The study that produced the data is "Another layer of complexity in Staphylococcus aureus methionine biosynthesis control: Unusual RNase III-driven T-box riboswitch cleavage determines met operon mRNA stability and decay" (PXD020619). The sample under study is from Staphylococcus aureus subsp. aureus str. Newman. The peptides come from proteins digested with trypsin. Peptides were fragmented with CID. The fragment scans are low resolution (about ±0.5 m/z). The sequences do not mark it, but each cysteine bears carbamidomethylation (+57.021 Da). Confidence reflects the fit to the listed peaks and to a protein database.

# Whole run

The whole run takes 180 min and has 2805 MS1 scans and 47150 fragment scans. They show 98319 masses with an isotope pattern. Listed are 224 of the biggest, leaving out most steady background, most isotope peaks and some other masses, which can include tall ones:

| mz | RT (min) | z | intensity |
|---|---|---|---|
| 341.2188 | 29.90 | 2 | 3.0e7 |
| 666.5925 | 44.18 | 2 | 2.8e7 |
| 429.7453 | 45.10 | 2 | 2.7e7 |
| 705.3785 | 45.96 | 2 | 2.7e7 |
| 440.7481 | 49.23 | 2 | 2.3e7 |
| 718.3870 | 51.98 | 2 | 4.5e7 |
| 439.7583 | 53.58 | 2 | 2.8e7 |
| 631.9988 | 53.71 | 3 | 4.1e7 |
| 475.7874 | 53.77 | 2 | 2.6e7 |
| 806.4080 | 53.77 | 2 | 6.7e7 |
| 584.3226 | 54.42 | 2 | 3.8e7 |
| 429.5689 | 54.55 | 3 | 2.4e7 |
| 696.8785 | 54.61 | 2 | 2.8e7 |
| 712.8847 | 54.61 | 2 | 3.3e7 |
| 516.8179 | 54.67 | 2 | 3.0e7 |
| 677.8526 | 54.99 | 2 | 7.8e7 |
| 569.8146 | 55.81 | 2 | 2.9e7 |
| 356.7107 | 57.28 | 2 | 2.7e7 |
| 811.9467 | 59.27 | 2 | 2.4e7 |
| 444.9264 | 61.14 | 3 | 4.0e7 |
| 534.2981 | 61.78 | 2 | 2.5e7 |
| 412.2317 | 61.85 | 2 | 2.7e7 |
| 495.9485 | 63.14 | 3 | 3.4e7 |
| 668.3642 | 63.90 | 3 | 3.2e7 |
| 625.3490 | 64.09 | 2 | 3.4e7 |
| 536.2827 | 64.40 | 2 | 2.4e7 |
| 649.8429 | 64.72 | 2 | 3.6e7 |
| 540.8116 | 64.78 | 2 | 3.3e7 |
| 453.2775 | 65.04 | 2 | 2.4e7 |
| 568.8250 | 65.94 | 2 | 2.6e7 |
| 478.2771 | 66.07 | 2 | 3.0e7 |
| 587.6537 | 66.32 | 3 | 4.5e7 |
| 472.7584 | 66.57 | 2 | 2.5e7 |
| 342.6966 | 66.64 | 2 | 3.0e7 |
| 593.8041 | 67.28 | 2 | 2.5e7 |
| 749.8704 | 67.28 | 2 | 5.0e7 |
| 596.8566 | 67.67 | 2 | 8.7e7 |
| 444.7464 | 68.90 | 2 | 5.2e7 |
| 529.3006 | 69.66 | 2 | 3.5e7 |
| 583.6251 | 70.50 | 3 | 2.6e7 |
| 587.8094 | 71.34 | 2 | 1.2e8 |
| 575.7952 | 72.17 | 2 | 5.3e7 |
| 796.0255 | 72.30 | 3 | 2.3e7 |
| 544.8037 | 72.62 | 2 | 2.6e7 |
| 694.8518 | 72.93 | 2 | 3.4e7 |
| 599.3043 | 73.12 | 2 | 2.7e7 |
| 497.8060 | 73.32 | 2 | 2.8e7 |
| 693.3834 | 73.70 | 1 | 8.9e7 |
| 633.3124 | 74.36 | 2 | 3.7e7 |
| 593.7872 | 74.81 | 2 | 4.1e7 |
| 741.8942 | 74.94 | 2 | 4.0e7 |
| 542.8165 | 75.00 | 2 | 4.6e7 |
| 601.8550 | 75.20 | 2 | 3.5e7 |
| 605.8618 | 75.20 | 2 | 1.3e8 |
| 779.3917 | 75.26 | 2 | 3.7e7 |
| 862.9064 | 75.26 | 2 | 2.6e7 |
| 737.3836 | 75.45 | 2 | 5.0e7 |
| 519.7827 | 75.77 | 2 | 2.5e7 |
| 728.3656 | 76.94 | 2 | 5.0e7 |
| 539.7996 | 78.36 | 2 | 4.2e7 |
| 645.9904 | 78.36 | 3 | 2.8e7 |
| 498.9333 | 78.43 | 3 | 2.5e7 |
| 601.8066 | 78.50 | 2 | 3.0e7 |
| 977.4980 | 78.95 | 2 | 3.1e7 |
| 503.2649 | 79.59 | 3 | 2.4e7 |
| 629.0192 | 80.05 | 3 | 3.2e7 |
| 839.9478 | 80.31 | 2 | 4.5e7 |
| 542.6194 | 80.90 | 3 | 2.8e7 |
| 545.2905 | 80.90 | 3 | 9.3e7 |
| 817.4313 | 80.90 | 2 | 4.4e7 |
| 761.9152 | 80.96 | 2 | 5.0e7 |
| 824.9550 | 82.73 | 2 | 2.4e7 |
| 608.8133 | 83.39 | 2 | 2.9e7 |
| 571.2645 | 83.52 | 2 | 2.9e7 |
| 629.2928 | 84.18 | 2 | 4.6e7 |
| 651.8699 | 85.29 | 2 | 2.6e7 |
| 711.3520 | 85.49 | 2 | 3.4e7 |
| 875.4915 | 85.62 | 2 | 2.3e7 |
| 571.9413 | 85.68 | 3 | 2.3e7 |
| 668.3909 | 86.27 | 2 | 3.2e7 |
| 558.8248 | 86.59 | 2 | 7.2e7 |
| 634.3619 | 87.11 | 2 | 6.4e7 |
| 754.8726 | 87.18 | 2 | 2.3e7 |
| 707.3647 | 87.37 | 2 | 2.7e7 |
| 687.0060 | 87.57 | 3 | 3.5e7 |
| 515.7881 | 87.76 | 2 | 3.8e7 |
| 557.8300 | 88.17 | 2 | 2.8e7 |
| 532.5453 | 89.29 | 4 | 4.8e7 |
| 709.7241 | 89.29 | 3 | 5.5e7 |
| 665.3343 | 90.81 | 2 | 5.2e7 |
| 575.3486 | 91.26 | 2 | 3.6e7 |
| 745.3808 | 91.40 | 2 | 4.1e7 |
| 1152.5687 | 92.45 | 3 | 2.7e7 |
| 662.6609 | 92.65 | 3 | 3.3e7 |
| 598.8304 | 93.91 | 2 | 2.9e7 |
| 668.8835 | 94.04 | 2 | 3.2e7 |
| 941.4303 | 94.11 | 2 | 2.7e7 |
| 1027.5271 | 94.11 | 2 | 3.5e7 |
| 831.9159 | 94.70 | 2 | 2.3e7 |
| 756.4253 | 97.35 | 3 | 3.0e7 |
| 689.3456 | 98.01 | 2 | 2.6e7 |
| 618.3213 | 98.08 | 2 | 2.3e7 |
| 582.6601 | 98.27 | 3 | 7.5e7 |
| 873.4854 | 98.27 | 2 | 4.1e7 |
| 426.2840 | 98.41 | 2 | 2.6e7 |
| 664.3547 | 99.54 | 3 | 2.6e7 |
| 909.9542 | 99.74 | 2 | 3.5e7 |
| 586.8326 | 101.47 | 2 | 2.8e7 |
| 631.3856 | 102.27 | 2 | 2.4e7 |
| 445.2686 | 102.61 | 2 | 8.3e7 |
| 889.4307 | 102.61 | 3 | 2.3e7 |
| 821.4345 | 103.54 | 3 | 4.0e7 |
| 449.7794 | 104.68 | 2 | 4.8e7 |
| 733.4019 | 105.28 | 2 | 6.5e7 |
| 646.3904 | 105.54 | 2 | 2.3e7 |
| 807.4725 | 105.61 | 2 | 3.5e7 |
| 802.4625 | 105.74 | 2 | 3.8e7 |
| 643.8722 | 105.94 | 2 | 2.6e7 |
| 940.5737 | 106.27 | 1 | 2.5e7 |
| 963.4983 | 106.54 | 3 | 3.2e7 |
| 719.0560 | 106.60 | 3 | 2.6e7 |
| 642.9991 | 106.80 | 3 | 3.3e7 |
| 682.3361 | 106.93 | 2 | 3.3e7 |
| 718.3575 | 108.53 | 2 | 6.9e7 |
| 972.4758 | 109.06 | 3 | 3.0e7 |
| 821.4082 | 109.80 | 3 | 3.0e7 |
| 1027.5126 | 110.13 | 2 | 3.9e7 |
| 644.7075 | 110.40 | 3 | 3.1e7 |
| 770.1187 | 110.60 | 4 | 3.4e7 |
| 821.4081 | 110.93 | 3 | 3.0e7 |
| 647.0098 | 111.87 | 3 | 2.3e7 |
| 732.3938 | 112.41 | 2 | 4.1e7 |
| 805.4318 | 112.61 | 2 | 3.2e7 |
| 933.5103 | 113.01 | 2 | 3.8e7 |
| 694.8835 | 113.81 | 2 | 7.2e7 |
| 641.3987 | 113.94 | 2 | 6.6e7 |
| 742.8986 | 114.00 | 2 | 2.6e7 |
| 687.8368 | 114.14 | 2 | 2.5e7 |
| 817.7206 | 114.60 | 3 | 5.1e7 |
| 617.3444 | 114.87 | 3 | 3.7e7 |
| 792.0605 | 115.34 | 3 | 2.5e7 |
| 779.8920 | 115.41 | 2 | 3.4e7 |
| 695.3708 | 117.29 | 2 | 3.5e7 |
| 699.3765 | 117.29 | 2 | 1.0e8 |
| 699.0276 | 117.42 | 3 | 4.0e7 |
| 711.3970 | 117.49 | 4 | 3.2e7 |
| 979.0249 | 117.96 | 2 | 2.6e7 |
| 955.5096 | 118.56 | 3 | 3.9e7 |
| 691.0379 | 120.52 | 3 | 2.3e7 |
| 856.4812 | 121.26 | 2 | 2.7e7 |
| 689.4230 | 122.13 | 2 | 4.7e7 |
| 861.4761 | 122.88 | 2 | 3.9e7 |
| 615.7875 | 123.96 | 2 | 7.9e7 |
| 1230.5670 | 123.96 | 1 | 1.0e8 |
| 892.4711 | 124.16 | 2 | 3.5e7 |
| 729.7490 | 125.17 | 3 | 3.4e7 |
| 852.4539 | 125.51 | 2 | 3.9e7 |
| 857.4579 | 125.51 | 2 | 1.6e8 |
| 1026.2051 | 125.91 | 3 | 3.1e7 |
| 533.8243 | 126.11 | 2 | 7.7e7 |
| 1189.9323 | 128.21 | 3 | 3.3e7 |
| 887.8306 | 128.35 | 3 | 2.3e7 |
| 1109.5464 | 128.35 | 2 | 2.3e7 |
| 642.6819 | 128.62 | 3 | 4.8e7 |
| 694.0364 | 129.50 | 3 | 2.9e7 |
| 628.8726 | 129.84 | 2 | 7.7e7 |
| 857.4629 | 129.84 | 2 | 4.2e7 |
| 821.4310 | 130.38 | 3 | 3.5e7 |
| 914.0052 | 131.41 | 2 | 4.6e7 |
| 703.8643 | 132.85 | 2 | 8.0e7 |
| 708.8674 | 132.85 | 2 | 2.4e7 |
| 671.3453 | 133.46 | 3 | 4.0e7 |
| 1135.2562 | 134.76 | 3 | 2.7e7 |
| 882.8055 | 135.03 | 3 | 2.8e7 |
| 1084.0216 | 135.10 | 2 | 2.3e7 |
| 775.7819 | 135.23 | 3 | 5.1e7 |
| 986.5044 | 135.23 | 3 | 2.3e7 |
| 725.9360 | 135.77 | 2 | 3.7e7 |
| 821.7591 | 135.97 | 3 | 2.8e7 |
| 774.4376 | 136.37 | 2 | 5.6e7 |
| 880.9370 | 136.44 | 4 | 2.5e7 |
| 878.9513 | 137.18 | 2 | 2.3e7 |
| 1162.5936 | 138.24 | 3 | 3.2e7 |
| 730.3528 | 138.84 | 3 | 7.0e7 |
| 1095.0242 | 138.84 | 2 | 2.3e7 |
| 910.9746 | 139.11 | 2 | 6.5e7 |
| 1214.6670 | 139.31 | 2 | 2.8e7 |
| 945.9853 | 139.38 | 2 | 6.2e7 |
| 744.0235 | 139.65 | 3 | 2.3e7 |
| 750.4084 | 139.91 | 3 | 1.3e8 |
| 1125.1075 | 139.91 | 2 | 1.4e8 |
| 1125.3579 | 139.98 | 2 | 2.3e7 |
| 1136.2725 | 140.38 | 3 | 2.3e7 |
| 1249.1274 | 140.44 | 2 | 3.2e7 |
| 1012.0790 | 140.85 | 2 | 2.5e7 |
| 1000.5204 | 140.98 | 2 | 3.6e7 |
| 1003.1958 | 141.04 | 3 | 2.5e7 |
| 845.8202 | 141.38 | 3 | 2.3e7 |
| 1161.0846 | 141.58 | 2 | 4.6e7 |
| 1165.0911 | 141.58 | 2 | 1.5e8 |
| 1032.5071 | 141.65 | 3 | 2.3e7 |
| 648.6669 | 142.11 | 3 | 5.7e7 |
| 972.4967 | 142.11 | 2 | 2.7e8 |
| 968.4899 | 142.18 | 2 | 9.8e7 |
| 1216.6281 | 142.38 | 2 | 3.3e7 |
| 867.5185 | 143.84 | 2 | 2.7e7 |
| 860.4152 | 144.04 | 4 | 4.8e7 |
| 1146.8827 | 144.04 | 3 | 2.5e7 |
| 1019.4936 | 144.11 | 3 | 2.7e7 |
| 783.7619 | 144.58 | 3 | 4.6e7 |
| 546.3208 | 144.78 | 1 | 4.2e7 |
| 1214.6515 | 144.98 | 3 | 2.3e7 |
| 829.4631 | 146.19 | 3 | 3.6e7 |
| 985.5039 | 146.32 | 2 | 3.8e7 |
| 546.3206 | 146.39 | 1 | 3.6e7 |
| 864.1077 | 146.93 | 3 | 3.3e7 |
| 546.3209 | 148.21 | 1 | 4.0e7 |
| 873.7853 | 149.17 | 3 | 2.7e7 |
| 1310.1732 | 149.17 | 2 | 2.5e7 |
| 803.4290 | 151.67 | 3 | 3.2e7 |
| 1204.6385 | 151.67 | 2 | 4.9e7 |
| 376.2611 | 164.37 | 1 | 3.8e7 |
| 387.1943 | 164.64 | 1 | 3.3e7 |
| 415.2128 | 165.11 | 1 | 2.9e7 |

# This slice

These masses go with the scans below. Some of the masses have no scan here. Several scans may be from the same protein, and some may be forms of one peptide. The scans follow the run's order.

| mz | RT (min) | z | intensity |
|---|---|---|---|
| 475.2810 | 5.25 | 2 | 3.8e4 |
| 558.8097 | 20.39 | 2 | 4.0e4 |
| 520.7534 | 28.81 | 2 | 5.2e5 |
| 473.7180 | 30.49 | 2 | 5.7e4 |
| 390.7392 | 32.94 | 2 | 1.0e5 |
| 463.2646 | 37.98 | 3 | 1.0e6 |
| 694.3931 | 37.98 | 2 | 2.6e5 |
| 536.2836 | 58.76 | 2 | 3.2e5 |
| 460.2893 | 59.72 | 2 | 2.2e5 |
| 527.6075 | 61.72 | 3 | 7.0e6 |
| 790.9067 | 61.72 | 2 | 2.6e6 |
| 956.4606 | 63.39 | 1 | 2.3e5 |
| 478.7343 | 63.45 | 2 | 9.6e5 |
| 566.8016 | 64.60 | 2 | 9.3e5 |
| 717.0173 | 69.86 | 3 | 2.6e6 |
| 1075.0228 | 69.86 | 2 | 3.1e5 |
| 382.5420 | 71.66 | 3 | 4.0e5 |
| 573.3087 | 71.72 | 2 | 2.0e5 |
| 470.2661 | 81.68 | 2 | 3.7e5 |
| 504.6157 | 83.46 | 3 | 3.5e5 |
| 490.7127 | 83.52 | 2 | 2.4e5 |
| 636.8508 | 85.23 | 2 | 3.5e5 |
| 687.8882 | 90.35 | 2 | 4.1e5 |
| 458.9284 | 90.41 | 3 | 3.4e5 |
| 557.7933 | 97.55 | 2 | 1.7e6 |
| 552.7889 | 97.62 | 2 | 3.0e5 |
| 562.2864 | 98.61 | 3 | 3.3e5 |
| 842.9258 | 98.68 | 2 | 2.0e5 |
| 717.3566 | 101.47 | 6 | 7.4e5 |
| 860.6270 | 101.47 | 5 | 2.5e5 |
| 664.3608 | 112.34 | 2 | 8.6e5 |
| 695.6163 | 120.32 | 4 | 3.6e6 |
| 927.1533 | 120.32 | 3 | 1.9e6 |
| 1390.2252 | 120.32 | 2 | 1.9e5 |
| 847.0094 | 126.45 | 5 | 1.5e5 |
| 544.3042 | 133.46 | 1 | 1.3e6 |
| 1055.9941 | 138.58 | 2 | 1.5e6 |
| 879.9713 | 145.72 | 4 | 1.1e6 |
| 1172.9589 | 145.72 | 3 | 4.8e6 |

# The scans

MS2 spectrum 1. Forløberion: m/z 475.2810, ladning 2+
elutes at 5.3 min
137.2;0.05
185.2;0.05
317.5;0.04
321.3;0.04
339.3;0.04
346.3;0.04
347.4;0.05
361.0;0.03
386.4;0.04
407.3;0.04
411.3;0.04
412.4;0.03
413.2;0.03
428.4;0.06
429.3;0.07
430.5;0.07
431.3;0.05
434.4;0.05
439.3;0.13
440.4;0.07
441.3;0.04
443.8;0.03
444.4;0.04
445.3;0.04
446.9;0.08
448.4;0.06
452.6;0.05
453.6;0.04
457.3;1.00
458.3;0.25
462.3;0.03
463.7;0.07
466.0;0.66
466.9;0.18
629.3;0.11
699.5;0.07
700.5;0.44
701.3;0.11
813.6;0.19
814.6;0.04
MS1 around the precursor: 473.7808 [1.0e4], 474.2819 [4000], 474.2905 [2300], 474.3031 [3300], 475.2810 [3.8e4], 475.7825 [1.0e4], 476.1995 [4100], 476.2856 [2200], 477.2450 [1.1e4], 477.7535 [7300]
Proposed sequence: K[Label:13C(6)15N(2)]IAGSAQTR[Label:13C(6)15N(4)]
Estimated confidence: confident
What each peak is:
y1	185.2
b3	321.3
y8++	407.3
b5-NH3	448.4
precursor-H2O++	466.0
y6	629.3
y7	700.5
y7 iso1	701.3
y8	813.6
y8 iso1	814.6

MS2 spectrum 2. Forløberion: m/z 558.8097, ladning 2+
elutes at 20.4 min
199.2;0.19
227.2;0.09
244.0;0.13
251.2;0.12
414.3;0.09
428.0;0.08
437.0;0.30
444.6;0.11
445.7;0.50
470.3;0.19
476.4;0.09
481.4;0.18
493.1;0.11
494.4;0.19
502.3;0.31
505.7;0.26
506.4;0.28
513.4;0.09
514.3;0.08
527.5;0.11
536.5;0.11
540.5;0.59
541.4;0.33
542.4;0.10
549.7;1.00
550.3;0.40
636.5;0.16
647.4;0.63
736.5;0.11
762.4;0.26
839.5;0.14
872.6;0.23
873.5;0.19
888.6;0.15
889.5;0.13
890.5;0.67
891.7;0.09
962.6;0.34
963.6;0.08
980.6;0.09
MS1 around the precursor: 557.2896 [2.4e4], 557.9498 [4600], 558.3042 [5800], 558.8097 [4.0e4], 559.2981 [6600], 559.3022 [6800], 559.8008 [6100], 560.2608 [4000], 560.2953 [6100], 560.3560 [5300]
Proposed sequence: LIQDR[Label:13C(6)15N(4)]PNDK[Label:13C(6)15N(2)]
Estimated confidence: confident
What each peak is:
a2	199.2
b2	227.2
y7-H2O++	437.0
y7++	445.7
b4	470.3
y4	481.4
y8++	502.3
precursor-H2O++	549.7
b5	636.5
y5	647.4
y6	762.4
y7-H2O	872.6
y7	890.5
y7 iso1	891.7
b8	962.6
b8 iso1	963.6

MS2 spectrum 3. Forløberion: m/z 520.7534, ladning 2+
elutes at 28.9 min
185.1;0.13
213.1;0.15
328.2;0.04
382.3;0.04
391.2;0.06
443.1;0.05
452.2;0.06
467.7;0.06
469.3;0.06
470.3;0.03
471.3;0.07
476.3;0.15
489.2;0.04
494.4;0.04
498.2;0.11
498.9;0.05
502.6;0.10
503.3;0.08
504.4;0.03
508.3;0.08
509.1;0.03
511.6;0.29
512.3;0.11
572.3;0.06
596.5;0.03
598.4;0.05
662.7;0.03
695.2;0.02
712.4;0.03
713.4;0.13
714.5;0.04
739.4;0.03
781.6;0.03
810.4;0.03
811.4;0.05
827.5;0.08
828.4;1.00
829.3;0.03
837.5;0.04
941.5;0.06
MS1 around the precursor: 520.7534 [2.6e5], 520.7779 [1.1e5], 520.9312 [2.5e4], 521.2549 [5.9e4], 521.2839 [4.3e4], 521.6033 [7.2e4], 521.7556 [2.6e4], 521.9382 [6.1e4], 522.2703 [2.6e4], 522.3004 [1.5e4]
Proposed sequence: VLDDEK[Label:13C(6)15N(2)]ENA
Estimated confidence: confident
What each peak is:
a2	185.1
b2	213.1
b3	328.2
b4	443.1
y4-NH3	452.2
y4	469.3
y8++	471.3
b8++	476.3
precursor-H2O++	511.6
b5	572.3
y5	598.4
y6	713.4
y6 iso1	714.5
y7-H2O	810.4
y7-NH3	811.4
y7	828.4
y7 iso1	829.3
b7	837.5
y8	941.5

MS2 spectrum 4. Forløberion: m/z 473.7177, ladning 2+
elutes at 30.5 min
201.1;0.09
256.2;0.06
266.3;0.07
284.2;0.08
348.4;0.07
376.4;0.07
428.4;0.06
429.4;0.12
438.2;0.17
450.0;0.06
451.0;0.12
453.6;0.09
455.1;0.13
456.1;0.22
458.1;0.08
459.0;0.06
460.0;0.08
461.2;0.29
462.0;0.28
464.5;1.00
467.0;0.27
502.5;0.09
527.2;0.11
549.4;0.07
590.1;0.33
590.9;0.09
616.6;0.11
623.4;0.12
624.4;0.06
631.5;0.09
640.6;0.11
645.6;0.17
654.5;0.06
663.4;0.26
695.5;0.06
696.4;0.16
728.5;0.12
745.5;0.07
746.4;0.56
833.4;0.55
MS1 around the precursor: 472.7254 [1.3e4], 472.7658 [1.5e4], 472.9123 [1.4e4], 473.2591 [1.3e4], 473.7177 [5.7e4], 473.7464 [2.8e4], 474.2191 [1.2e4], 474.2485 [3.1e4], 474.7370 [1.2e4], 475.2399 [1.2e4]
Proposed sequence: ISDEDMTK[Label:13C(6)15N(2)]
Estimated confidence: confident
What each peak is:
b2	201.1
y2	256.2
precursor-H2O++	464.5
y4	502.5
y5	631.5
y6-H2O	728.5
y6	746.4
y7	833.4

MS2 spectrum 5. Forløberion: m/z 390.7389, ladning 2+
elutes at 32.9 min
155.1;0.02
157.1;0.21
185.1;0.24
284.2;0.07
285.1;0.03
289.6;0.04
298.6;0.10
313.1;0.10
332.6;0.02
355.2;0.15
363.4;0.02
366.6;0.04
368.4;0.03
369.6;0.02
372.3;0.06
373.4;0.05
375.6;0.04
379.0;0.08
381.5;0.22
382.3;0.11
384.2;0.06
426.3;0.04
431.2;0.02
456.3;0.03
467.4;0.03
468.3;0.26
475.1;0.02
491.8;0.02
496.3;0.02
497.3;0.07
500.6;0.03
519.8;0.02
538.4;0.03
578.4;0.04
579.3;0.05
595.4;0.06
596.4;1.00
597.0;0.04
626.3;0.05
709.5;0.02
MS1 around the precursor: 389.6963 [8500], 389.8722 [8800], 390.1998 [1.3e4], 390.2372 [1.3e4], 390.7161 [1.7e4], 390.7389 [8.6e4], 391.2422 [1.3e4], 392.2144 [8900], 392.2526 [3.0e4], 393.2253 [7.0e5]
Proposed sequence: ALQLAEK[Label:13C(6)15N(2)]
Estimated confidence: confident
What each peak is:
y1	155.1
a2	157.1
b2	185.1
y2	284.2
y5++	298.6
b3	313.1
y3	355.2
precursor-H2O++	381.5
b4	426.3
y4	468.3
b5	497.3
y5-H2O	578.4
y5-NH3	579.3
y5	596.4
b6	626.3
y6	709.5

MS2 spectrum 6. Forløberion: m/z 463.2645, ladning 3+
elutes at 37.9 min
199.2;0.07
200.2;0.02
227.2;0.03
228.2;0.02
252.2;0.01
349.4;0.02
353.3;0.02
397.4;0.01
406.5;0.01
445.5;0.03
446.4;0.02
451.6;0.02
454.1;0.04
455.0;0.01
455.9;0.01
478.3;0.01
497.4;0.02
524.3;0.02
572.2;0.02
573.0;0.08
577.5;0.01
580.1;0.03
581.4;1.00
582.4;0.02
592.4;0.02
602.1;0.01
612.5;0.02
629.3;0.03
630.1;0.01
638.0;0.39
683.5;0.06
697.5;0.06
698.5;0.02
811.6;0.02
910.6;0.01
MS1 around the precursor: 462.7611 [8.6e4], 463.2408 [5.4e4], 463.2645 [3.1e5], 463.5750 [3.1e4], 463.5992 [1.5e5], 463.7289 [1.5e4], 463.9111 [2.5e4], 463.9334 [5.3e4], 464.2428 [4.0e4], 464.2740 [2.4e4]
Proposed sequence: IINHVQADQITK[Label:13C(6)15N(2)]
Estimated confidence: confident
What each peak is:
a2	199.2
b2	227.2
y10++	581.4
y11++	638.0
y6	683.5

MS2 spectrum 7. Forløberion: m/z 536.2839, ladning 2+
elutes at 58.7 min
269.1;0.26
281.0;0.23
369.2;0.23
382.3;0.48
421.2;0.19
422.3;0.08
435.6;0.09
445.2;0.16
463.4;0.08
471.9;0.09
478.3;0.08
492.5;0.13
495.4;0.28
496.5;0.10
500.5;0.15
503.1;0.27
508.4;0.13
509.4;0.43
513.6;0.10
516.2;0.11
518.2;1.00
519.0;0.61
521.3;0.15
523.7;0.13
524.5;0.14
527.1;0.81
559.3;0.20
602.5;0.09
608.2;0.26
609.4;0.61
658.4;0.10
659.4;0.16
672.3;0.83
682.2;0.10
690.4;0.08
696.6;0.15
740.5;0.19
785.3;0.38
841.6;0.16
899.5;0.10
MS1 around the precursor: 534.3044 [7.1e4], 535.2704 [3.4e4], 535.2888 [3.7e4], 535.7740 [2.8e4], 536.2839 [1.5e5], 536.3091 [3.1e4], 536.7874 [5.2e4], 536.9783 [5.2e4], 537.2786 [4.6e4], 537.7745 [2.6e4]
Proposed sequence: ETTMNILNK[Label:13C(6)15N(2)]
Estimated confidence: confident
What each peak is:
y2	269.1
y3	382.3
b4-H2O	445.2
y8++	471.9
y4-NH3	478.3
y4	495.4
y4 iso1	496.5
precursor-H2O++	527.1
b5-H2O	559.3
y5	609.4
b6-H2O	672.3
b6	690.4
y6	740.5
y7	841.6
b8-H2O	899.5

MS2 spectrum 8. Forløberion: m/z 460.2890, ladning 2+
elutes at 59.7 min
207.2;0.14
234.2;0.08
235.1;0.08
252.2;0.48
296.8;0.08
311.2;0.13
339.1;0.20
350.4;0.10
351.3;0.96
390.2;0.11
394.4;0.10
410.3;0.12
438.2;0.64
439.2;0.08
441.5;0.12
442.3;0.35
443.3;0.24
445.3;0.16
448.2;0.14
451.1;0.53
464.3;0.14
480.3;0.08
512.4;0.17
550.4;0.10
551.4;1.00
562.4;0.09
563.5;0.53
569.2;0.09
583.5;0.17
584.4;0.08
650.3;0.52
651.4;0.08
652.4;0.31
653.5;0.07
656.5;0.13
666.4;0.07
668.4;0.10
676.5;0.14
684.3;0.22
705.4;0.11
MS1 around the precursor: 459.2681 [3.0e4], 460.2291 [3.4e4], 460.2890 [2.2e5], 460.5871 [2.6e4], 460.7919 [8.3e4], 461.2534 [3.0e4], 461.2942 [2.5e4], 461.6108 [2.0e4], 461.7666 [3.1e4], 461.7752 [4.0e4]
Proposed sequence: ENIVLVPK[Label:13C(6)15N(2)]
Estimated confidence: confident
What each peak is:
y2-H2O	234.2
y2	252.2
y3	351.3
b4-H2O	438.2
precursor-H2O++	451.1
y4	464.3
b5-H2O	551.4
y5	563.5
b6	668.4
y6	676.5

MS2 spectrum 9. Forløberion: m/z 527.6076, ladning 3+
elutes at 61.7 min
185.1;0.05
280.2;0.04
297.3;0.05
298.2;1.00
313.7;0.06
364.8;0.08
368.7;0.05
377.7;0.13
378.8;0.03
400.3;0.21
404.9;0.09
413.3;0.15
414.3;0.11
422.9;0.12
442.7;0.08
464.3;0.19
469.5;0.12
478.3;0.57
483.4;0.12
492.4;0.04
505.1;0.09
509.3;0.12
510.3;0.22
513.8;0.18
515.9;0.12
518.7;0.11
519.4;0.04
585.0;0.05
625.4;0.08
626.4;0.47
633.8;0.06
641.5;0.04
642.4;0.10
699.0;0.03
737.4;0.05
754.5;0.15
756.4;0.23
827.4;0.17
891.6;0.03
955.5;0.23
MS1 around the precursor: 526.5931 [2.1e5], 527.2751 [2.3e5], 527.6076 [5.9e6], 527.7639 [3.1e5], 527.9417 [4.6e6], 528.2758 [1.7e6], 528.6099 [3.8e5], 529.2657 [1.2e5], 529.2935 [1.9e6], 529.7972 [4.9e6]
Proposed sequence: AVHDLGYAQVNDIR[Label:13C(6)15N(4)]
Estimated confidence: confident
What each peak is:
y1	185.1
b6++	297.3
y2	298.2
y5++	313.7
y6++	377.7
y3	413.3
b9-H2O++	469.5
b9++	478.3
y4-H2O	509.3
y4-NH3	510.3
b10-H2O++	518.7
b11++	585.0
y5	626.4
b12++	642.4
b13++	699.0
y6-NH3	737.4
y6	754.5
b7	756.4
b8	827.4
b9	955.5

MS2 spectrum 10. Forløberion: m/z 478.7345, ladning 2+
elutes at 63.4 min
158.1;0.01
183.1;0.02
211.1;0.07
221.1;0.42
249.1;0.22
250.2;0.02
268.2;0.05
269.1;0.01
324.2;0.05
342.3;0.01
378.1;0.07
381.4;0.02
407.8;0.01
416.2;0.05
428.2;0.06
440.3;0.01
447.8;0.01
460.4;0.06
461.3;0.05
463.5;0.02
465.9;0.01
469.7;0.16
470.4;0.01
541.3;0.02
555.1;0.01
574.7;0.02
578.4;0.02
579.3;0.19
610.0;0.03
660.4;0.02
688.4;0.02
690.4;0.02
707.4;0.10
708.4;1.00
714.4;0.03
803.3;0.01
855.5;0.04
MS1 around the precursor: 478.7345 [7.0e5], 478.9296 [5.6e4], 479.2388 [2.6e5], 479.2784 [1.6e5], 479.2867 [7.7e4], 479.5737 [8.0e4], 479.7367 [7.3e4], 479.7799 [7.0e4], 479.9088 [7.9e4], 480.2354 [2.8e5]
Proposed sequence: TFEYFNK[Label:13C(6)15N(2)]
Estimated confidence: confident
What each peak is:
a2	221.1
b2	249.1
b3	378.1
y3	416.2
y6++	428.2
precursor-H2O++	469.7
b4	541.3
y4	579.3
y5-H2O	690.4
y5	708.4
y6	855.5

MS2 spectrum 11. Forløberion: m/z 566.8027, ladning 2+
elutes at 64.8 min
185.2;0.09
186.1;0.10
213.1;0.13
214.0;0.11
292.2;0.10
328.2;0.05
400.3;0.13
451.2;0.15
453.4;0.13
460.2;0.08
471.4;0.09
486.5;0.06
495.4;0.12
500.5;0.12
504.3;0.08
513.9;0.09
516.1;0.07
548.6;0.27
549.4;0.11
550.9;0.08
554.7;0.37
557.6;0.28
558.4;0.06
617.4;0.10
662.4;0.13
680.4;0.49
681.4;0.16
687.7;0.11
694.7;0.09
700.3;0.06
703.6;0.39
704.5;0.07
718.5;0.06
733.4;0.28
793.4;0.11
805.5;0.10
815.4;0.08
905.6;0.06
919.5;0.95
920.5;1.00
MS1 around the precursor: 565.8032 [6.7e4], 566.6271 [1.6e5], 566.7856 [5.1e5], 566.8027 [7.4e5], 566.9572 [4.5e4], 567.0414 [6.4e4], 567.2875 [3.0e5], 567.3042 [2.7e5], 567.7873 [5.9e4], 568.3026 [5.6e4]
Proposed sequence: VIDSTLADYK[Label:13C(6)15N(2)]
Estimated confidence: confident
What each peak is:
a2	185.2
b2	213.1
b3	328.2
y4	504.3
y5	617.4
y6	718.5
y7	805.5
b8	815.4
y8	920.5

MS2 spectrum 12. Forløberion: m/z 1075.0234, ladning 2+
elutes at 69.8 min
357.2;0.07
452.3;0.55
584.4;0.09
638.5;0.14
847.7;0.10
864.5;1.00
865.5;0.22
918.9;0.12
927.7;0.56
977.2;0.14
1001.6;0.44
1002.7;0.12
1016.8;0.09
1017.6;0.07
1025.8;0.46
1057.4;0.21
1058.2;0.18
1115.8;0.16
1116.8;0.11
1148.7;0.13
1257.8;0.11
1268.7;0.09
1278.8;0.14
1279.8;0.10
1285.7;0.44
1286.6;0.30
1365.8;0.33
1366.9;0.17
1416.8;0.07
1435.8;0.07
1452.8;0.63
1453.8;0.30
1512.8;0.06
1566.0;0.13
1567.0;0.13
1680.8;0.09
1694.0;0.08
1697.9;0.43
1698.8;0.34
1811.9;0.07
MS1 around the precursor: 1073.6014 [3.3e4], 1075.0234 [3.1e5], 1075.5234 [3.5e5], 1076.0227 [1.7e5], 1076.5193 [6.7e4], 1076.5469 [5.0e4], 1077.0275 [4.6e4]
Proposed sequence: VPVCGAISSYNHPEADIGPR[Label:13C(6)15N(4)]
Estimated confidence: confident
What each peak is:
y4	452.3
b6	584.4
y6	638.5
y16++	847.7
y8	864.5
y8 iso1	865.5
y17++	927.7
y18++	977.2
y9	1001.6
y9 iso1	1002.7
y19-H2O++	1016.8
y19++	1025.8
y10	1115.8
y10 iso1	1116.8
b11	1148.7
a12	1257.8
b12-NH3	1268.7
y11	1278.8
y11 iso1	1279.8
b12	1285.7
b12 iso1	1286.6
y12	1365.8
y12 iso1	1366.9
y13-NH3	1435.8
y13	1452.8
y13 iso1	1453.8
y14	1566.0
y14 iso1	1567.0
b16-NH3	1680.8
y16	1694.0
b16	1697.9
b16 iso1	1698.8

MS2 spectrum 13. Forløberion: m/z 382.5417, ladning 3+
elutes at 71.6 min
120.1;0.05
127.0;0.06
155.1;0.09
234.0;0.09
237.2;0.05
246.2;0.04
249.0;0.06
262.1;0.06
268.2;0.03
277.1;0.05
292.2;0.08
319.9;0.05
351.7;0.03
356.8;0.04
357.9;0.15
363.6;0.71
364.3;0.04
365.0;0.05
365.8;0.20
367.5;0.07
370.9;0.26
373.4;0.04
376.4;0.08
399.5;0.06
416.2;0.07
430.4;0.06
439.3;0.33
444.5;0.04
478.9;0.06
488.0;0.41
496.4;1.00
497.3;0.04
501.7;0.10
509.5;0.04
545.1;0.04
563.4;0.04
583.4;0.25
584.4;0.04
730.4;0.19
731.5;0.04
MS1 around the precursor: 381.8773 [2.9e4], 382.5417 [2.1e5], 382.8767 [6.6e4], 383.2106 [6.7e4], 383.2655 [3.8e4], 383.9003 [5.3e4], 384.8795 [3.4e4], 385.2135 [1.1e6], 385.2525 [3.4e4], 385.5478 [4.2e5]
Proposed sequence: GPNFFSLHVK
Estimated confidence: confident
What each peak is:
F immonium	120.1
a2	127.0
b2	155.1
y2	246.2
y5++	292.2
y9+++	363.6
y6++	365.8
b4	416.2
y7++	439.3
y4	496.4
y4 iso1	497.3
b5	563.4
y5	583.4
y5 iso1	584.4
y6	730.4
y6 iso1	731.5

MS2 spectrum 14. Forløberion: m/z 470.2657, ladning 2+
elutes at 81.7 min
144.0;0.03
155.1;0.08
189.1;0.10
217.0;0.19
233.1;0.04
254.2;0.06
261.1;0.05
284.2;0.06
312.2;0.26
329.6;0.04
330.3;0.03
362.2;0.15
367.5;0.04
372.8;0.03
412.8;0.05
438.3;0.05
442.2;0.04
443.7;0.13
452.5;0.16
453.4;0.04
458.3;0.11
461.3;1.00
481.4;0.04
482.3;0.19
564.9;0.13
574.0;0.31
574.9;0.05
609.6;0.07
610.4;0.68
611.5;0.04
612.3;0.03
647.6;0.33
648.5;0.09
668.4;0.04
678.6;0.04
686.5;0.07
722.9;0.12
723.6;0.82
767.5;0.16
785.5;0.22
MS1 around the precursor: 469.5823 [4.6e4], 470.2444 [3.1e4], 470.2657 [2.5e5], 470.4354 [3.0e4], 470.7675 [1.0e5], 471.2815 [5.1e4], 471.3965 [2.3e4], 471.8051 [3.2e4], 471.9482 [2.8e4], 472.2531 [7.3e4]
Proposed sequence: DTLQDLVK[Label:13C(6)15N(2)]
Estimated confidence: confident
What each peak is:
y1	155.1
a2	189.1
b2	217.0
y2	254.2
b3-H2O	312.2
b3	330.3
y6++	362.2
y7++	412.8
b4	458.3
precursor-H2O++	461.3
y4	482.3
y5	610.4
y5 iso1	611.5
b6-H2O	668.4
b6	686.5
y6	723.6
b7-H2O	767.5
b7	785.5

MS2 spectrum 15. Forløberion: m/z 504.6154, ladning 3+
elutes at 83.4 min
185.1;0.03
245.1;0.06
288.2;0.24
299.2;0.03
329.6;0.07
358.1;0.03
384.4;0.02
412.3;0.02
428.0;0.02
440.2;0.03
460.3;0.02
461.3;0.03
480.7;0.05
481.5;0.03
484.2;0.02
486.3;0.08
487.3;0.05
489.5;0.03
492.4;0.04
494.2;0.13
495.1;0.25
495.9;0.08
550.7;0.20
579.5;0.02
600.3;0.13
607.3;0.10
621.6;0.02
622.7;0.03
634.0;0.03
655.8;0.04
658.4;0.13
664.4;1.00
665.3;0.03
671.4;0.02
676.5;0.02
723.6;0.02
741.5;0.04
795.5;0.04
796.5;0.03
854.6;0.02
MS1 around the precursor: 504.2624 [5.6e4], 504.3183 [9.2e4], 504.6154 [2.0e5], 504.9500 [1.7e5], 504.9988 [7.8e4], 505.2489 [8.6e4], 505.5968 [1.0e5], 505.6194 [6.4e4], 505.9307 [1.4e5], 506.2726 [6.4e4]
Proposed sequence: ALNLISELPDGHPK[Label:13C(6)15N(2)]
Estimated confidence: probable
What each peak is:
b2	185.1
b3	299.2
b4	412.3
y9++	494.2
y10++	550.7
y11++	607.3
y6	658.4
y12++	664.4
b7	741.5
b8	854.6

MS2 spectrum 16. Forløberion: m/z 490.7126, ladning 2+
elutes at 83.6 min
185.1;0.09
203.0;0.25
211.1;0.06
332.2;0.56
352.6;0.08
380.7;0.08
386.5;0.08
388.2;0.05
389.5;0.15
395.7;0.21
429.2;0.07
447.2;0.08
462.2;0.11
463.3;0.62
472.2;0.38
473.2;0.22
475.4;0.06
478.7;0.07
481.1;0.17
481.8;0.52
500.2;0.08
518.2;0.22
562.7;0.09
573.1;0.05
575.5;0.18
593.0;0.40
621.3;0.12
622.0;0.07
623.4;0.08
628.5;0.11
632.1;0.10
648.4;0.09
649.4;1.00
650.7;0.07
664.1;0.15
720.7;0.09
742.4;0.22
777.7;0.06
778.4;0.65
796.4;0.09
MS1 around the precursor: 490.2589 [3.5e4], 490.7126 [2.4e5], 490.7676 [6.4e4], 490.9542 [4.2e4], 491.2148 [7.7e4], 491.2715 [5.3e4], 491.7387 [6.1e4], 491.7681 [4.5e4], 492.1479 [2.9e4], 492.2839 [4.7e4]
Proposed sequence: SDEWMFR[Label:13C(6)15N(4)]
Estimated confidence: confident
What each peak is:
y1	185.1
b2	203.0
y2	332.2
y6++	447.2
y3	463.3
precursor-H2O++	481.8
b4-H2O	500.2
b4	518.2
a5	621.3
y4	649.4
y5	778.4
b6	796.4

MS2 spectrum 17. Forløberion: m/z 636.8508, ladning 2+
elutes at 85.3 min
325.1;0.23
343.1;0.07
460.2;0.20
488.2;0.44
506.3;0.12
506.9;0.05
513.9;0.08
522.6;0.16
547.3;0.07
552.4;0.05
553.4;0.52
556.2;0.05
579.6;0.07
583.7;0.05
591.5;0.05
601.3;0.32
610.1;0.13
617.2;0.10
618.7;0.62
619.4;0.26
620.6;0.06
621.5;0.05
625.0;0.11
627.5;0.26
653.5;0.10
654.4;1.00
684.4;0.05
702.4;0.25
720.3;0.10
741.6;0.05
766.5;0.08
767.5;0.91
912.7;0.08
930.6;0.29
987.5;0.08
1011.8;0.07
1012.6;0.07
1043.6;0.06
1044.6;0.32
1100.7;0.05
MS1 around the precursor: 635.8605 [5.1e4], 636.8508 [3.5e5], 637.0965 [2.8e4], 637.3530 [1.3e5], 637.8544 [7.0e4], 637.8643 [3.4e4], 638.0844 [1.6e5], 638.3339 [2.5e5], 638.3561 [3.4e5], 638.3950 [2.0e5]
Proposed sequence: EVNYLTGEVLK[Label:13C(6)15N(2)]
Estimated confidence: confident
What each peak is:
b3-H2O	325.1
b3	343.1
b4-H2O	488.2
b4	506.3
y9-H2O++	513.9
y5	553.4
b5-H2O	601.3
b5	619.4
b5 iso1	620.6
y6	654.4
b6-H2O	702.4
b6	720.3
y7	767.5
y8-H2O	912.7
y8	930.6
b9-H2O	987.5
y9	1044.6
b10-H2O	1100.7

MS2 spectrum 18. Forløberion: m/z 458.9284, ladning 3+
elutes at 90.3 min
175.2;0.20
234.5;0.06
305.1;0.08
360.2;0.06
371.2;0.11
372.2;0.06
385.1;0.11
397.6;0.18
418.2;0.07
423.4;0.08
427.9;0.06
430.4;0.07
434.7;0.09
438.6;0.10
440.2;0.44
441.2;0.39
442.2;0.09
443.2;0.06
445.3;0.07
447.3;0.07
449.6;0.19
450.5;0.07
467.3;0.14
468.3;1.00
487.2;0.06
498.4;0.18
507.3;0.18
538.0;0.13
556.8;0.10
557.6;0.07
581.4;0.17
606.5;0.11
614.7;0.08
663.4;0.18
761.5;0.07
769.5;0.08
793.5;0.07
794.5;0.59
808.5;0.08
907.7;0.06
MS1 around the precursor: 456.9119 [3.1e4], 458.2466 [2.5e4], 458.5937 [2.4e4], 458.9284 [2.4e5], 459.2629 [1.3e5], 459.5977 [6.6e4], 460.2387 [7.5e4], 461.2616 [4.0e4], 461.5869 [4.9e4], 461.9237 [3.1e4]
Proposed sequence: K[Label:13C(6)15N(2)]GDVVVGMLPWR[Label:13C(6)15N(4)]
Estimated confidence: confident
What each peak is:
y2	371.2
y6++	385.1
b8++	397.6
y7++	434.7
b9-H2O++	445.3
y3	468.3
b5	507.3
y4	581.4
b6	606.5
b7	663.4
y6	769.5
b8	794.5
b9	907.7

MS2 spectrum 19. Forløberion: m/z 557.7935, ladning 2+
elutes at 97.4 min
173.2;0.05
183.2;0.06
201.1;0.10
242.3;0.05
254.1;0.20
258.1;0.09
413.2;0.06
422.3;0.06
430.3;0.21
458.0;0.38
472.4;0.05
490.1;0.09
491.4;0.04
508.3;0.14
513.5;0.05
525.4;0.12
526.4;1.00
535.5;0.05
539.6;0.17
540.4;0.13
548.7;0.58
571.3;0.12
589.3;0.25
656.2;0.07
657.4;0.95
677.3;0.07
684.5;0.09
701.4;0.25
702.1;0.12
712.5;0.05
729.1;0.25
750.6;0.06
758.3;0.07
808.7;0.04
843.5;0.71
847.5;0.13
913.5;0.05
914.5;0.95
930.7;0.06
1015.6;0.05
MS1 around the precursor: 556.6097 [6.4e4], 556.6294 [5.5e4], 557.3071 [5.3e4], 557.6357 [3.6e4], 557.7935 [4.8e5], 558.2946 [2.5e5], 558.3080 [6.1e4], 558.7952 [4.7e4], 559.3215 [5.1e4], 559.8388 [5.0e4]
Proposed sequence: VTAWMPLMR[Label:13C(6)15N(4)]
Estimated confidence: confident
What each peak is:
a2	173.2
b2-H2O	183.2
b2	201.1
b3-H2O	254.1
y6++	422.3
a4	430.3
y7++	458.0
y8++	508.3
y4	526.4
precursor-H2O++	548.7
b5-H2O	571.3
b5	589.3
y5	657.4
y6	843.5
y7	914.5
y8	1015.6

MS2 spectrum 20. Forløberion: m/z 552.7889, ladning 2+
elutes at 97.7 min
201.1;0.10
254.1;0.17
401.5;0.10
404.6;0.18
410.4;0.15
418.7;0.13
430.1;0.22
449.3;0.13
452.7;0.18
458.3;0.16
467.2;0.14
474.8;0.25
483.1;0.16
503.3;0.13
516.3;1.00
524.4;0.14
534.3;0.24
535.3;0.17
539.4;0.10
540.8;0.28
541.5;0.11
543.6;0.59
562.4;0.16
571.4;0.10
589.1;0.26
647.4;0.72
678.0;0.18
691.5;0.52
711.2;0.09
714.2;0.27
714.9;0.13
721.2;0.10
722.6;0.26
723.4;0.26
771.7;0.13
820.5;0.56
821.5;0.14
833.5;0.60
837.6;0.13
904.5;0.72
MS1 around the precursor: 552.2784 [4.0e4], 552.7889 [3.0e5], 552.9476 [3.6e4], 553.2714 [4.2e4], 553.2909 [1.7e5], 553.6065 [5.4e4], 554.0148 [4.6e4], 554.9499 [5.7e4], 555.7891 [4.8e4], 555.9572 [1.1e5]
Relative to scan 19, this peptide measures about 10.01 Da lighter. Recurring here: that scan's b2. Shifted by that mass, divided by the ion's charge: scan 19's y4 to 516.3, y5 to 647.4, y6 to 833.5, y7 to 904.5, y8++ to 503.3.
Proposed sequence: VTAWMPLMR
Estimated confidence: confident
What each peak is:
b2	201.1
b3-H2O	254.1
b4	458.3
y8++	503.3
y4	516.3
precursor-H2O++	543.6
b5-H2O	571.4
y5	647.4
y6	833.5
y7	904.5

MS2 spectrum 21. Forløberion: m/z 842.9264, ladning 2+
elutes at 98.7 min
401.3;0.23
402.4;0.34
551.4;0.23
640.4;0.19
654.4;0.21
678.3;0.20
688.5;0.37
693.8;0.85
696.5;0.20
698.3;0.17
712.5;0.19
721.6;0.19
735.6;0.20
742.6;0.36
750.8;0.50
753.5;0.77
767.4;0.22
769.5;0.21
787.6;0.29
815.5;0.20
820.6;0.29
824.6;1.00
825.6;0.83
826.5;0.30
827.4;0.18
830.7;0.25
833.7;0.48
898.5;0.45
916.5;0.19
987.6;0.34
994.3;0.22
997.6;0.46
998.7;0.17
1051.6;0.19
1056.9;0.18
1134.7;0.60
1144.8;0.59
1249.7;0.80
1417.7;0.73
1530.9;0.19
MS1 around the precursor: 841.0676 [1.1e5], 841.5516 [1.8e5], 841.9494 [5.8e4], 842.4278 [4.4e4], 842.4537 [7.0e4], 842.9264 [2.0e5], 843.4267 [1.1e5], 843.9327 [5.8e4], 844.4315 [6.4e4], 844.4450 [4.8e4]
Proposed sequence: ALNHDFAEVFTGDIK[Label:13C(6)15N(2)]
Estimated confidence: confident
What each peak is:
b5	551.4
y6	688.5
y12++	693.8
b6	698.3
y13++	750.8
b7 or y7-H2O	769.5
y7	787.6
precursor-H2O++	833.7
b8	898.5
y8	916.5
y9	987.6
b9	997.6
b9 iso1	998.7
y10	1134.7
b10	1144.8
y11	1249.7
b13	1417.7
b14	1530.9

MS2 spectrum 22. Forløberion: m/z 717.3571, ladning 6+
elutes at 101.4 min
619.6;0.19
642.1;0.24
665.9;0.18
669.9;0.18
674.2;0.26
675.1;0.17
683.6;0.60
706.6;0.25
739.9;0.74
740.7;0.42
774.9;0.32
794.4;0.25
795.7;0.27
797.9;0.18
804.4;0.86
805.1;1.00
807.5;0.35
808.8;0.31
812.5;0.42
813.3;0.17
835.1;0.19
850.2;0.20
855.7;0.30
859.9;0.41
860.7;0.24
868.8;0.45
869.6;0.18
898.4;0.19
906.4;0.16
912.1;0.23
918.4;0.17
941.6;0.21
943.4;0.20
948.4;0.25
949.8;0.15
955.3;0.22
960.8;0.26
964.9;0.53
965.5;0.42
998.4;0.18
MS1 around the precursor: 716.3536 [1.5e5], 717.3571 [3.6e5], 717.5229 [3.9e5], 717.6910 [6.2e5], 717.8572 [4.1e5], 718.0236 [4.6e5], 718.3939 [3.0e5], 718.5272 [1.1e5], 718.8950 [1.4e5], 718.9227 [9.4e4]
Proposed sequence: LMAQSSIK[Label:13C(6)15N(2)]PMVNQIEVHPYFNQQELQEFCDR[Label:13C(6)15N(4)]HDIK[Label:13C(6)15N(2)]
Estimated confidence: likely
What each peak is:
b20+++	774.9
b22+++	855.7

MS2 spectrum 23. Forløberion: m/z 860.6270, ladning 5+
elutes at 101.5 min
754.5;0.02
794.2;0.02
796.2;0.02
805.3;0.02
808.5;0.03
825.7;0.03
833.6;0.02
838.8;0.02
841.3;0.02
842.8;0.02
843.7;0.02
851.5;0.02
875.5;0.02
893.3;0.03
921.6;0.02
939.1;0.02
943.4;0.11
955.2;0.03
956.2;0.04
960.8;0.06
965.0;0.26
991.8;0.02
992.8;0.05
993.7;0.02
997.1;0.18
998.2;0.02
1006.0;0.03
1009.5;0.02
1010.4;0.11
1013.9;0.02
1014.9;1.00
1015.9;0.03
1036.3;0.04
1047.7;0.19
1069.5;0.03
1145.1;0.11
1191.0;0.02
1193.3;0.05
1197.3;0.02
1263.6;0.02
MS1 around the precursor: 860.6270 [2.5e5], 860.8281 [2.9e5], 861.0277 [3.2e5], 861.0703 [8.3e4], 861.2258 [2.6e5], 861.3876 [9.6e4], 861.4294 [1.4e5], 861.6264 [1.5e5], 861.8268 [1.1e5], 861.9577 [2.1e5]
Proposed sequence: unassigned

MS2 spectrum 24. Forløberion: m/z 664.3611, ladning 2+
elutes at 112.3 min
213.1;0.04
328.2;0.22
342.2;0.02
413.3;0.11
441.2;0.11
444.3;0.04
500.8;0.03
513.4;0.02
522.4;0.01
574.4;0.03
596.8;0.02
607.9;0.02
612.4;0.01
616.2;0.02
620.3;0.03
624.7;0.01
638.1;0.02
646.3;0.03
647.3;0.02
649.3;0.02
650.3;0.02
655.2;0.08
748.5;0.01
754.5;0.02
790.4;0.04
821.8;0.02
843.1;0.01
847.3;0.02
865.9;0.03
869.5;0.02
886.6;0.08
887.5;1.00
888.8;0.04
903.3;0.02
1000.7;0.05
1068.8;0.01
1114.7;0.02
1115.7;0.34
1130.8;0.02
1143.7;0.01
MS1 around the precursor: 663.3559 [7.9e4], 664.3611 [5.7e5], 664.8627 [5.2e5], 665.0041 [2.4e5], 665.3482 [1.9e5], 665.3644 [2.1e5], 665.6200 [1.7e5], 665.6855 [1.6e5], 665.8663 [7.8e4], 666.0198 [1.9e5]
Proposed sequence: LVDLPESFLER[Label:13C(6)15N(4)]
Estimated confidence: confident
What each peak is:
b2	213.1
b3	328.2
a4	413.3
b4	441.2
y7++	444.3
y8++	500.8
y4	574.4
precursor-H2O++	655.2
y6	790.4
y7	887.5
y8	1000.7
y9	1115.7

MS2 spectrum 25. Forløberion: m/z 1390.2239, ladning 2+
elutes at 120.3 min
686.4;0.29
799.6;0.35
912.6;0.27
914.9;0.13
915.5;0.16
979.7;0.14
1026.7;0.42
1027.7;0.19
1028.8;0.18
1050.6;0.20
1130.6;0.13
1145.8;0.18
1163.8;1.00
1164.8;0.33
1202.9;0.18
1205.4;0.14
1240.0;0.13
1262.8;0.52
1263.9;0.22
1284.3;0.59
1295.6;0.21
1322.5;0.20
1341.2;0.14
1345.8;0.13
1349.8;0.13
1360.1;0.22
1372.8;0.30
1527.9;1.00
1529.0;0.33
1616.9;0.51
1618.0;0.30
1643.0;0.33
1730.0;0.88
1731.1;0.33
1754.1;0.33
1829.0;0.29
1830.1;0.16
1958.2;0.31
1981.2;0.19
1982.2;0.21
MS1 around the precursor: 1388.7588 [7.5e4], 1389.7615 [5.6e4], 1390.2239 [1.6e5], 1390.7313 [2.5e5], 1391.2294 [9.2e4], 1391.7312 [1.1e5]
Proposed sequence: VLYMTVDEVSDEK[Label:13C(6)15N(2)]VHNIITTLSEK[Label:13C(6)15N(2)]
Estimated confidence: confident
What each peak is:
y6	686.4
y7	799.6
y8	912.6
y17++	979.7
y9	1026.7
y9 iso1	1027.7
b9	1050.6
y10-H2O	1145.8
y10	1163.8
y10 iso1	1164.8
y21++	1202.9
b21++	1205.4
y11	1262.8
y11 iso1	1263.9
y22++	1284.3
y13	1527.9
y13 iso1	1529.0
b14	1616.9
b14 iso1	1618.0
y14	1643.0
y15	1730.0
y15 iso1	1731.1
b15	1754.1
y16	1829.0
y16 iso1	1830.1
y17	1958.2
b17	1981.2
b17 iso1	1982.2

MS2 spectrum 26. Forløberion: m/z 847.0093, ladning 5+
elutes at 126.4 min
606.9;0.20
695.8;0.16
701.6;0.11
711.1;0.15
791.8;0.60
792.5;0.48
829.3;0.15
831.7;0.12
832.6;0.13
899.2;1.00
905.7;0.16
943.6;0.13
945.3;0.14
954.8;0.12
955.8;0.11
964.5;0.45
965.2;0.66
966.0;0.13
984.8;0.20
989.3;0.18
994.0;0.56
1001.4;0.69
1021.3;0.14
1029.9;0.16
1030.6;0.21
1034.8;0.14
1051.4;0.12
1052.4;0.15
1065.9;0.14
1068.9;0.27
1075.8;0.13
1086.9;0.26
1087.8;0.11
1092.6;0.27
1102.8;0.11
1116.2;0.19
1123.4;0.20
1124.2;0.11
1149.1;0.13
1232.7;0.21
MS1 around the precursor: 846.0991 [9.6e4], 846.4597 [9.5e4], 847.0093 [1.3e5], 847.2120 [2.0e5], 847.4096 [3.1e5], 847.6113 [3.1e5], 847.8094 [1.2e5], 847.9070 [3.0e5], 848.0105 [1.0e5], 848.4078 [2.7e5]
Proposed sequence: MEIYADYAATTPVK[Label:13C(6)15N(2)]PEVVDAMMTIYNSHYGNPSSIHAK[Label:13C(6)15N(2)]
Estimated confidence: probable
What each peak is:
y14++	791.8
y16++	899.2
y17++	964.5
b18++	994.0
y27+++	1001.4
y19++	1065.9
y29+++	1068.9
y31+++	1116.2
y20++	1123.4

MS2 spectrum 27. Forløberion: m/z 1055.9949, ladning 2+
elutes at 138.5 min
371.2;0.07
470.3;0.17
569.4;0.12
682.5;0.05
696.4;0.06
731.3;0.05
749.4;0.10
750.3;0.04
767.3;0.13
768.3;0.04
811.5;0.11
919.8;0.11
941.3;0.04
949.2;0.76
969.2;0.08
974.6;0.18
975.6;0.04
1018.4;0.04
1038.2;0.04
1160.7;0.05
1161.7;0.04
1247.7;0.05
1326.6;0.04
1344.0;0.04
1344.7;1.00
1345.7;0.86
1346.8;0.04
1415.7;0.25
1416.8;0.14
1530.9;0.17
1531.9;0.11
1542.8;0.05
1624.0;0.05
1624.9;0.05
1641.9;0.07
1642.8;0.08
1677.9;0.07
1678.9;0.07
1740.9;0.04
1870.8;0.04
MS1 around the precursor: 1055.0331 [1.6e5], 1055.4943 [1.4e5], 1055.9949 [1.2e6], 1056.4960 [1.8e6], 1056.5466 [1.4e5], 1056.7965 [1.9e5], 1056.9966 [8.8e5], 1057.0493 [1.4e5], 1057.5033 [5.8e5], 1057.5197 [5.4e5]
Proposed sequence: SSVCFDAPSWYELVVEGR[Label:13C(6)15N(4)]
Estimated confidence: confident
What each peak is:
y3	371.2
y4	470.3
y5	569.4
y6	682.5
b6	696.4
b7-H2O	749.4
b7-H2O iso1	750.3
b7	767.3
b7 iso1	768.3
y7	811.5
y15++	919.8
y16++	969.2
y8	974.6
y8 iso1	975.6
y9	1160.7
y9 iso1	1161.7
y10	1247.7
y11-H2O	1326.6
y11	1344.7
y11 iso1	1345.7
y12	1415.7
y12 iso1	1416.8
y13	1530.9
y13 iso1	1531.9
b13	1542.8
b14	1641.9
b14 iso1	1642.8
y14	1677.9
y14 iso1	1678.9
b15	1740.9

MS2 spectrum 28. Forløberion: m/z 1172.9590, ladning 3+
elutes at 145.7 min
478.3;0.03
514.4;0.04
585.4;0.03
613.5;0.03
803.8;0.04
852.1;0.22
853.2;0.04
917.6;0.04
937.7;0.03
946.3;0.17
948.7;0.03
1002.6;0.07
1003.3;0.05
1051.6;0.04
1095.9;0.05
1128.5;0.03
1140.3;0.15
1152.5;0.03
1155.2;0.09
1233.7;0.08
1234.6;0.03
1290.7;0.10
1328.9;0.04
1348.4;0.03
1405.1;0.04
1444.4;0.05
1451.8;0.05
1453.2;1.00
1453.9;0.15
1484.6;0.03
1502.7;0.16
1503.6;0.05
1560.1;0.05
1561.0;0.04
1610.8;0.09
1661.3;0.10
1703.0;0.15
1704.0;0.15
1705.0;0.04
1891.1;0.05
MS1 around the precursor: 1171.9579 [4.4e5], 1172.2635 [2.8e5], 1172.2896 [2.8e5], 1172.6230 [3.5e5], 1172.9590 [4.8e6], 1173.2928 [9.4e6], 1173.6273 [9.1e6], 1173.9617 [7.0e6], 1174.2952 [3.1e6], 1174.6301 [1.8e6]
Proposed sequence: VPTTDVPLDLYLSVLGMPGQTAYHGLLDIGQPK[Label:13C(6)15N(2)]
Estimated confidence: confident
What each peak is:
b5	514.4
b6	613.5
y16++	852.1
y17++	917.6
y18++	946.3
y9	948.7
y19++	1002.6
b10	1051.6
y21++	1095.9
y32+++	1140.3
y22++	1152.5
y23++	1233.7
y24++	1290.7
y27++	1453.2
b28++	1484.6
y28++	1502.7
y30++	1610.8
y31++	1661.3
y16	1703.0
y16 iso1	1704.0
y18	1891.1

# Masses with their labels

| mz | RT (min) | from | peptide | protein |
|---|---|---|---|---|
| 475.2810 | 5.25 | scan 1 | K[Label:13C(6)15N(2)]IAGSAQTR[Label:13C(6)15N(4)] | lipM |
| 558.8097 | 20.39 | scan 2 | LIQDR[Label:13C(6)15N(4)]PNDK[Label:13C(6)15N(2)] | opuCA |
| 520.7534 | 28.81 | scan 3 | VLDDEK[Label:13C(6)15N(2)]ENA | purS |
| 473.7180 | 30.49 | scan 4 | ISDEDMTK[Label:13C(6)15N(2)] | Aldo/keto reductase family protein (A0A0H3K7I4) |
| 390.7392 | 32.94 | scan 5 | ALQLAEK[Label:13C(6)15N(2)] | cysteine desulfurase (A0A0H3KD37) |
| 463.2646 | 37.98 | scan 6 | IINHVQADQITK[Label:13C(6)15N(2)] | Uncharacterized protein (A0A0H3KI57) |
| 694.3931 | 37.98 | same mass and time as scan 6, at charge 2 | IINHVQADQITK[Label:13C(6)15N(2)] | Uncharacterized protein (A0A0H3KI57) |
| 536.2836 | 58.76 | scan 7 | ETTMNILNK[Label:13C(6)15N(2)] | Uncharacterized protein (A0A0H3K7K3) |
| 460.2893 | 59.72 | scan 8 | ENIVLVPK[Label:13C(6)15N(2)] | opuCA |
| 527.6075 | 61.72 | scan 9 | AVHDLGYAQVNDIR[Label:13C(6)15N(4)] | purS |
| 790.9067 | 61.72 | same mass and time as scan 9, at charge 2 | AVHDLGYAQVNDIR[Label:13C(6)15N(4)] | purS |
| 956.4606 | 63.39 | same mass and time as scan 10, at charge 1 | TFEYFNK[Label:13C(6)15N(2)] | Aldo/keto reductase family protein (A0A0H3K7I4) |
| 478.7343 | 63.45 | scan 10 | TFEYFNK[Label:13C(6)15N(2)] | Aldo/keto reductase family protein (A0A0H3K7I4) |
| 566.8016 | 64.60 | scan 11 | VIDSTLADYK[Label:13C(6)15N(2)] | Uncharacterized protein (A0A0H3KI57) |
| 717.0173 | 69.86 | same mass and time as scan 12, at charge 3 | VPVCGAISSYNHPEADIGPR[Label:13C(6)15N(4)] | Uncharacterized protein (A0A0H3KI57) |
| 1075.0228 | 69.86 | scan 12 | VPVCGAISSYNHPEADIGPR[Label:13C(6)15N(4)] | Uncharacterized protein (A0A0H3KI57) |
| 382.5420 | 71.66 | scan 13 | GPNFFSLHVK | Ferritin/DPS domain-containing protein (A0A0H3KI14) |
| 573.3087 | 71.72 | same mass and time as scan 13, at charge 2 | GPNFFSLHVK | Ferritin/DPS domain-containing protein (A0A0H3KI14) |
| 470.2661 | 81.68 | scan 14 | DTLQDLVK[Label:13C(6)15N(2)] | opuCA |
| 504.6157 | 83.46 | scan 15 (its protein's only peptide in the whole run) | ALNLISELPDGHPK[Label:13C(6)15N(2)] | hepT (rests on one peptide) |
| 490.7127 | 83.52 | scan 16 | SDEWMFR[Label:13C(6)15N(4)] | lipM |
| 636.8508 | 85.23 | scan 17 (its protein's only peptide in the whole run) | EVNYLTGEVLK[Label:13C(6)15N(2)] | uvrB (rests on one peptide) |
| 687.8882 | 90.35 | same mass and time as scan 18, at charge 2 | K[Label:13C(6)15N(2)]GDVVVGMLPWR[Label:13C(6)15N(4)] | Uncharacterized protein (A0A0H3KI57) |
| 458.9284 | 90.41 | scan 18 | K[Label:13C(6)15N(2)]GDVVVGMLPWR[Label:13C(6)15N(4)] | Uncharacterized protein (A0A0H3KI57) |
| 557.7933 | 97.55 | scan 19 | VTAWMPLMR[Label:13C(6)15N(4)] | Aldo/keto reductase family protein (A0A0H3K7I4) |
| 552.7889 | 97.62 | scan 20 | VTAWMPLMR | Aldo/keto reductase family protein (A0A0H3K7I4) |
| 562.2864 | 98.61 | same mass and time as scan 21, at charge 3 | ALNHDFAEVFTGDIK[Label:13C(6)15N(2)] | Uncharacterized protein (A0A0H3K7K3) |
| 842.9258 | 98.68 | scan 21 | ALNHDFAEVFTGDIK[Label:13C(6)15N(2)] | Uncharacterized protein (A0A0H3K7K3) |
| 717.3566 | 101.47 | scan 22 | LMAQSSIK[Label:13C(6)15N(2)]PMVNQIEVHPYFNQQELQEFCDR[Label:13C(6)15N(4)]HDIK[Label:13C(6)15N(2)] (uncertain) | Aldo/keto reductase family protein (A0A0H3K7I4), if the peptide is right |
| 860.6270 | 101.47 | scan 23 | not assigned | - |
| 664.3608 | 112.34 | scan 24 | LVDLPESFLER[Label:13C(6)15N(4)] | opuCA |
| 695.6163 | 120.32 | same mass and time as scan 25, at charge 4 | VLYMTVDEVSDEK[Label:13C(6)15N(2)]VHNIITTLSEK[Label:13C(6)15N(2)] | purS |
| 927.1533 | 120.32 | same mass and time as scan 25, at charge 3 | VLYMTVDEVSDEK[Label:13C(6)15N(2)]VHNIITTLSEK[Label:13C(6)15N(2)] | purS |
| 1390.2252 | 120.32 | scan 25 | VLYMTVDEVSDEK[Label:13C(6)15N(2)]VHNIITTLSEK[Label:13C(6)15N(2)] | purS |
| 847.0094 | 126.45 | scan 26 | MEIYADYAATTPVK[Label:13C(6)15N(2)]PEVVDAMMTIYNSHYGNPSSIHAK[Label:13C(6)15N(2)] | cysteine desulfurase (A0A0H3KD37) |
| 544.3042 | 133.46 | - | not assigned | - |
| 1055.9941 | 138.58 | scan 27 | SSVCFDAPSWYELVVEGR[Label:13C(6)15N(4)] | lipM |
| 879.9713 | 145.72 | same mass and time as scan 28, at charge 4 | VPTTDVPLDLYLSVLGMPGQTAYHGLLDIGQPK[Label:13C(6)15N(2)] | Uncharacterized protein (A0A0H3KI57) |
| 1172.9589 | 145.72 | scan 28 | VPTTDVPLDLYLSVLGMPGQTAYHGLLDIGQPK[Label:13C(6)15N(2)] | Uncharacterized protein (A0A0H3KI57) |

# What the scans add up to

- Scans 1, 16 and 27: 3 peptides of Octanoyltransferase LipM (lipM, A0A0H3K8B7). These scans cover residues 146-172 and 269-275 of its 276 residues.
- Scans 2, 8, 14 and 24: 4 peptides of Quaternary amine transport ATP-binding protein (opuCA, A0A0H3KAE1). These scans cover residues 95-102, 121-131, 172-179 and 241-249 of its 408 residues.
- Scans 3, 9 and 25: 3 peptides of Phosphoribosylformylglycinamidine synthase subunit PurS (purS, A0A0H3JUS1). These scans cover residues 25-38, 42-65 and 79-87 of its 87 residues.
- Scans 4, 10, 19 and 20: 3 peptides of Aldo/keto reductase family protein (NWMN_0672, A0A0H3K7I4). These scans cover residues 24-31, 86-92 and 184-192 of its 279 residues. Scan 22 may belong here too.
- Scans 5 and 26: 2 peptides of cysteine desulfurase (NWMN_1524, A0A0H3KD37). These scans cover residues 1-38 and 248-254 of its 380 residues.
- Scans 6, 11, 12, 18 and 28: 5 peptides of Uncharacterized protein (NWMN_2091, A0A0H3KI57). These scans cover residues 77-143 and 239-258 of its 333 residues.
- Scans 7 and 21: 2 peptides of Uncharacterized protein (NWMN_0725, A0A0H3K7K3). These scans cover residues 64-78 and 202-210 of its 216 residues.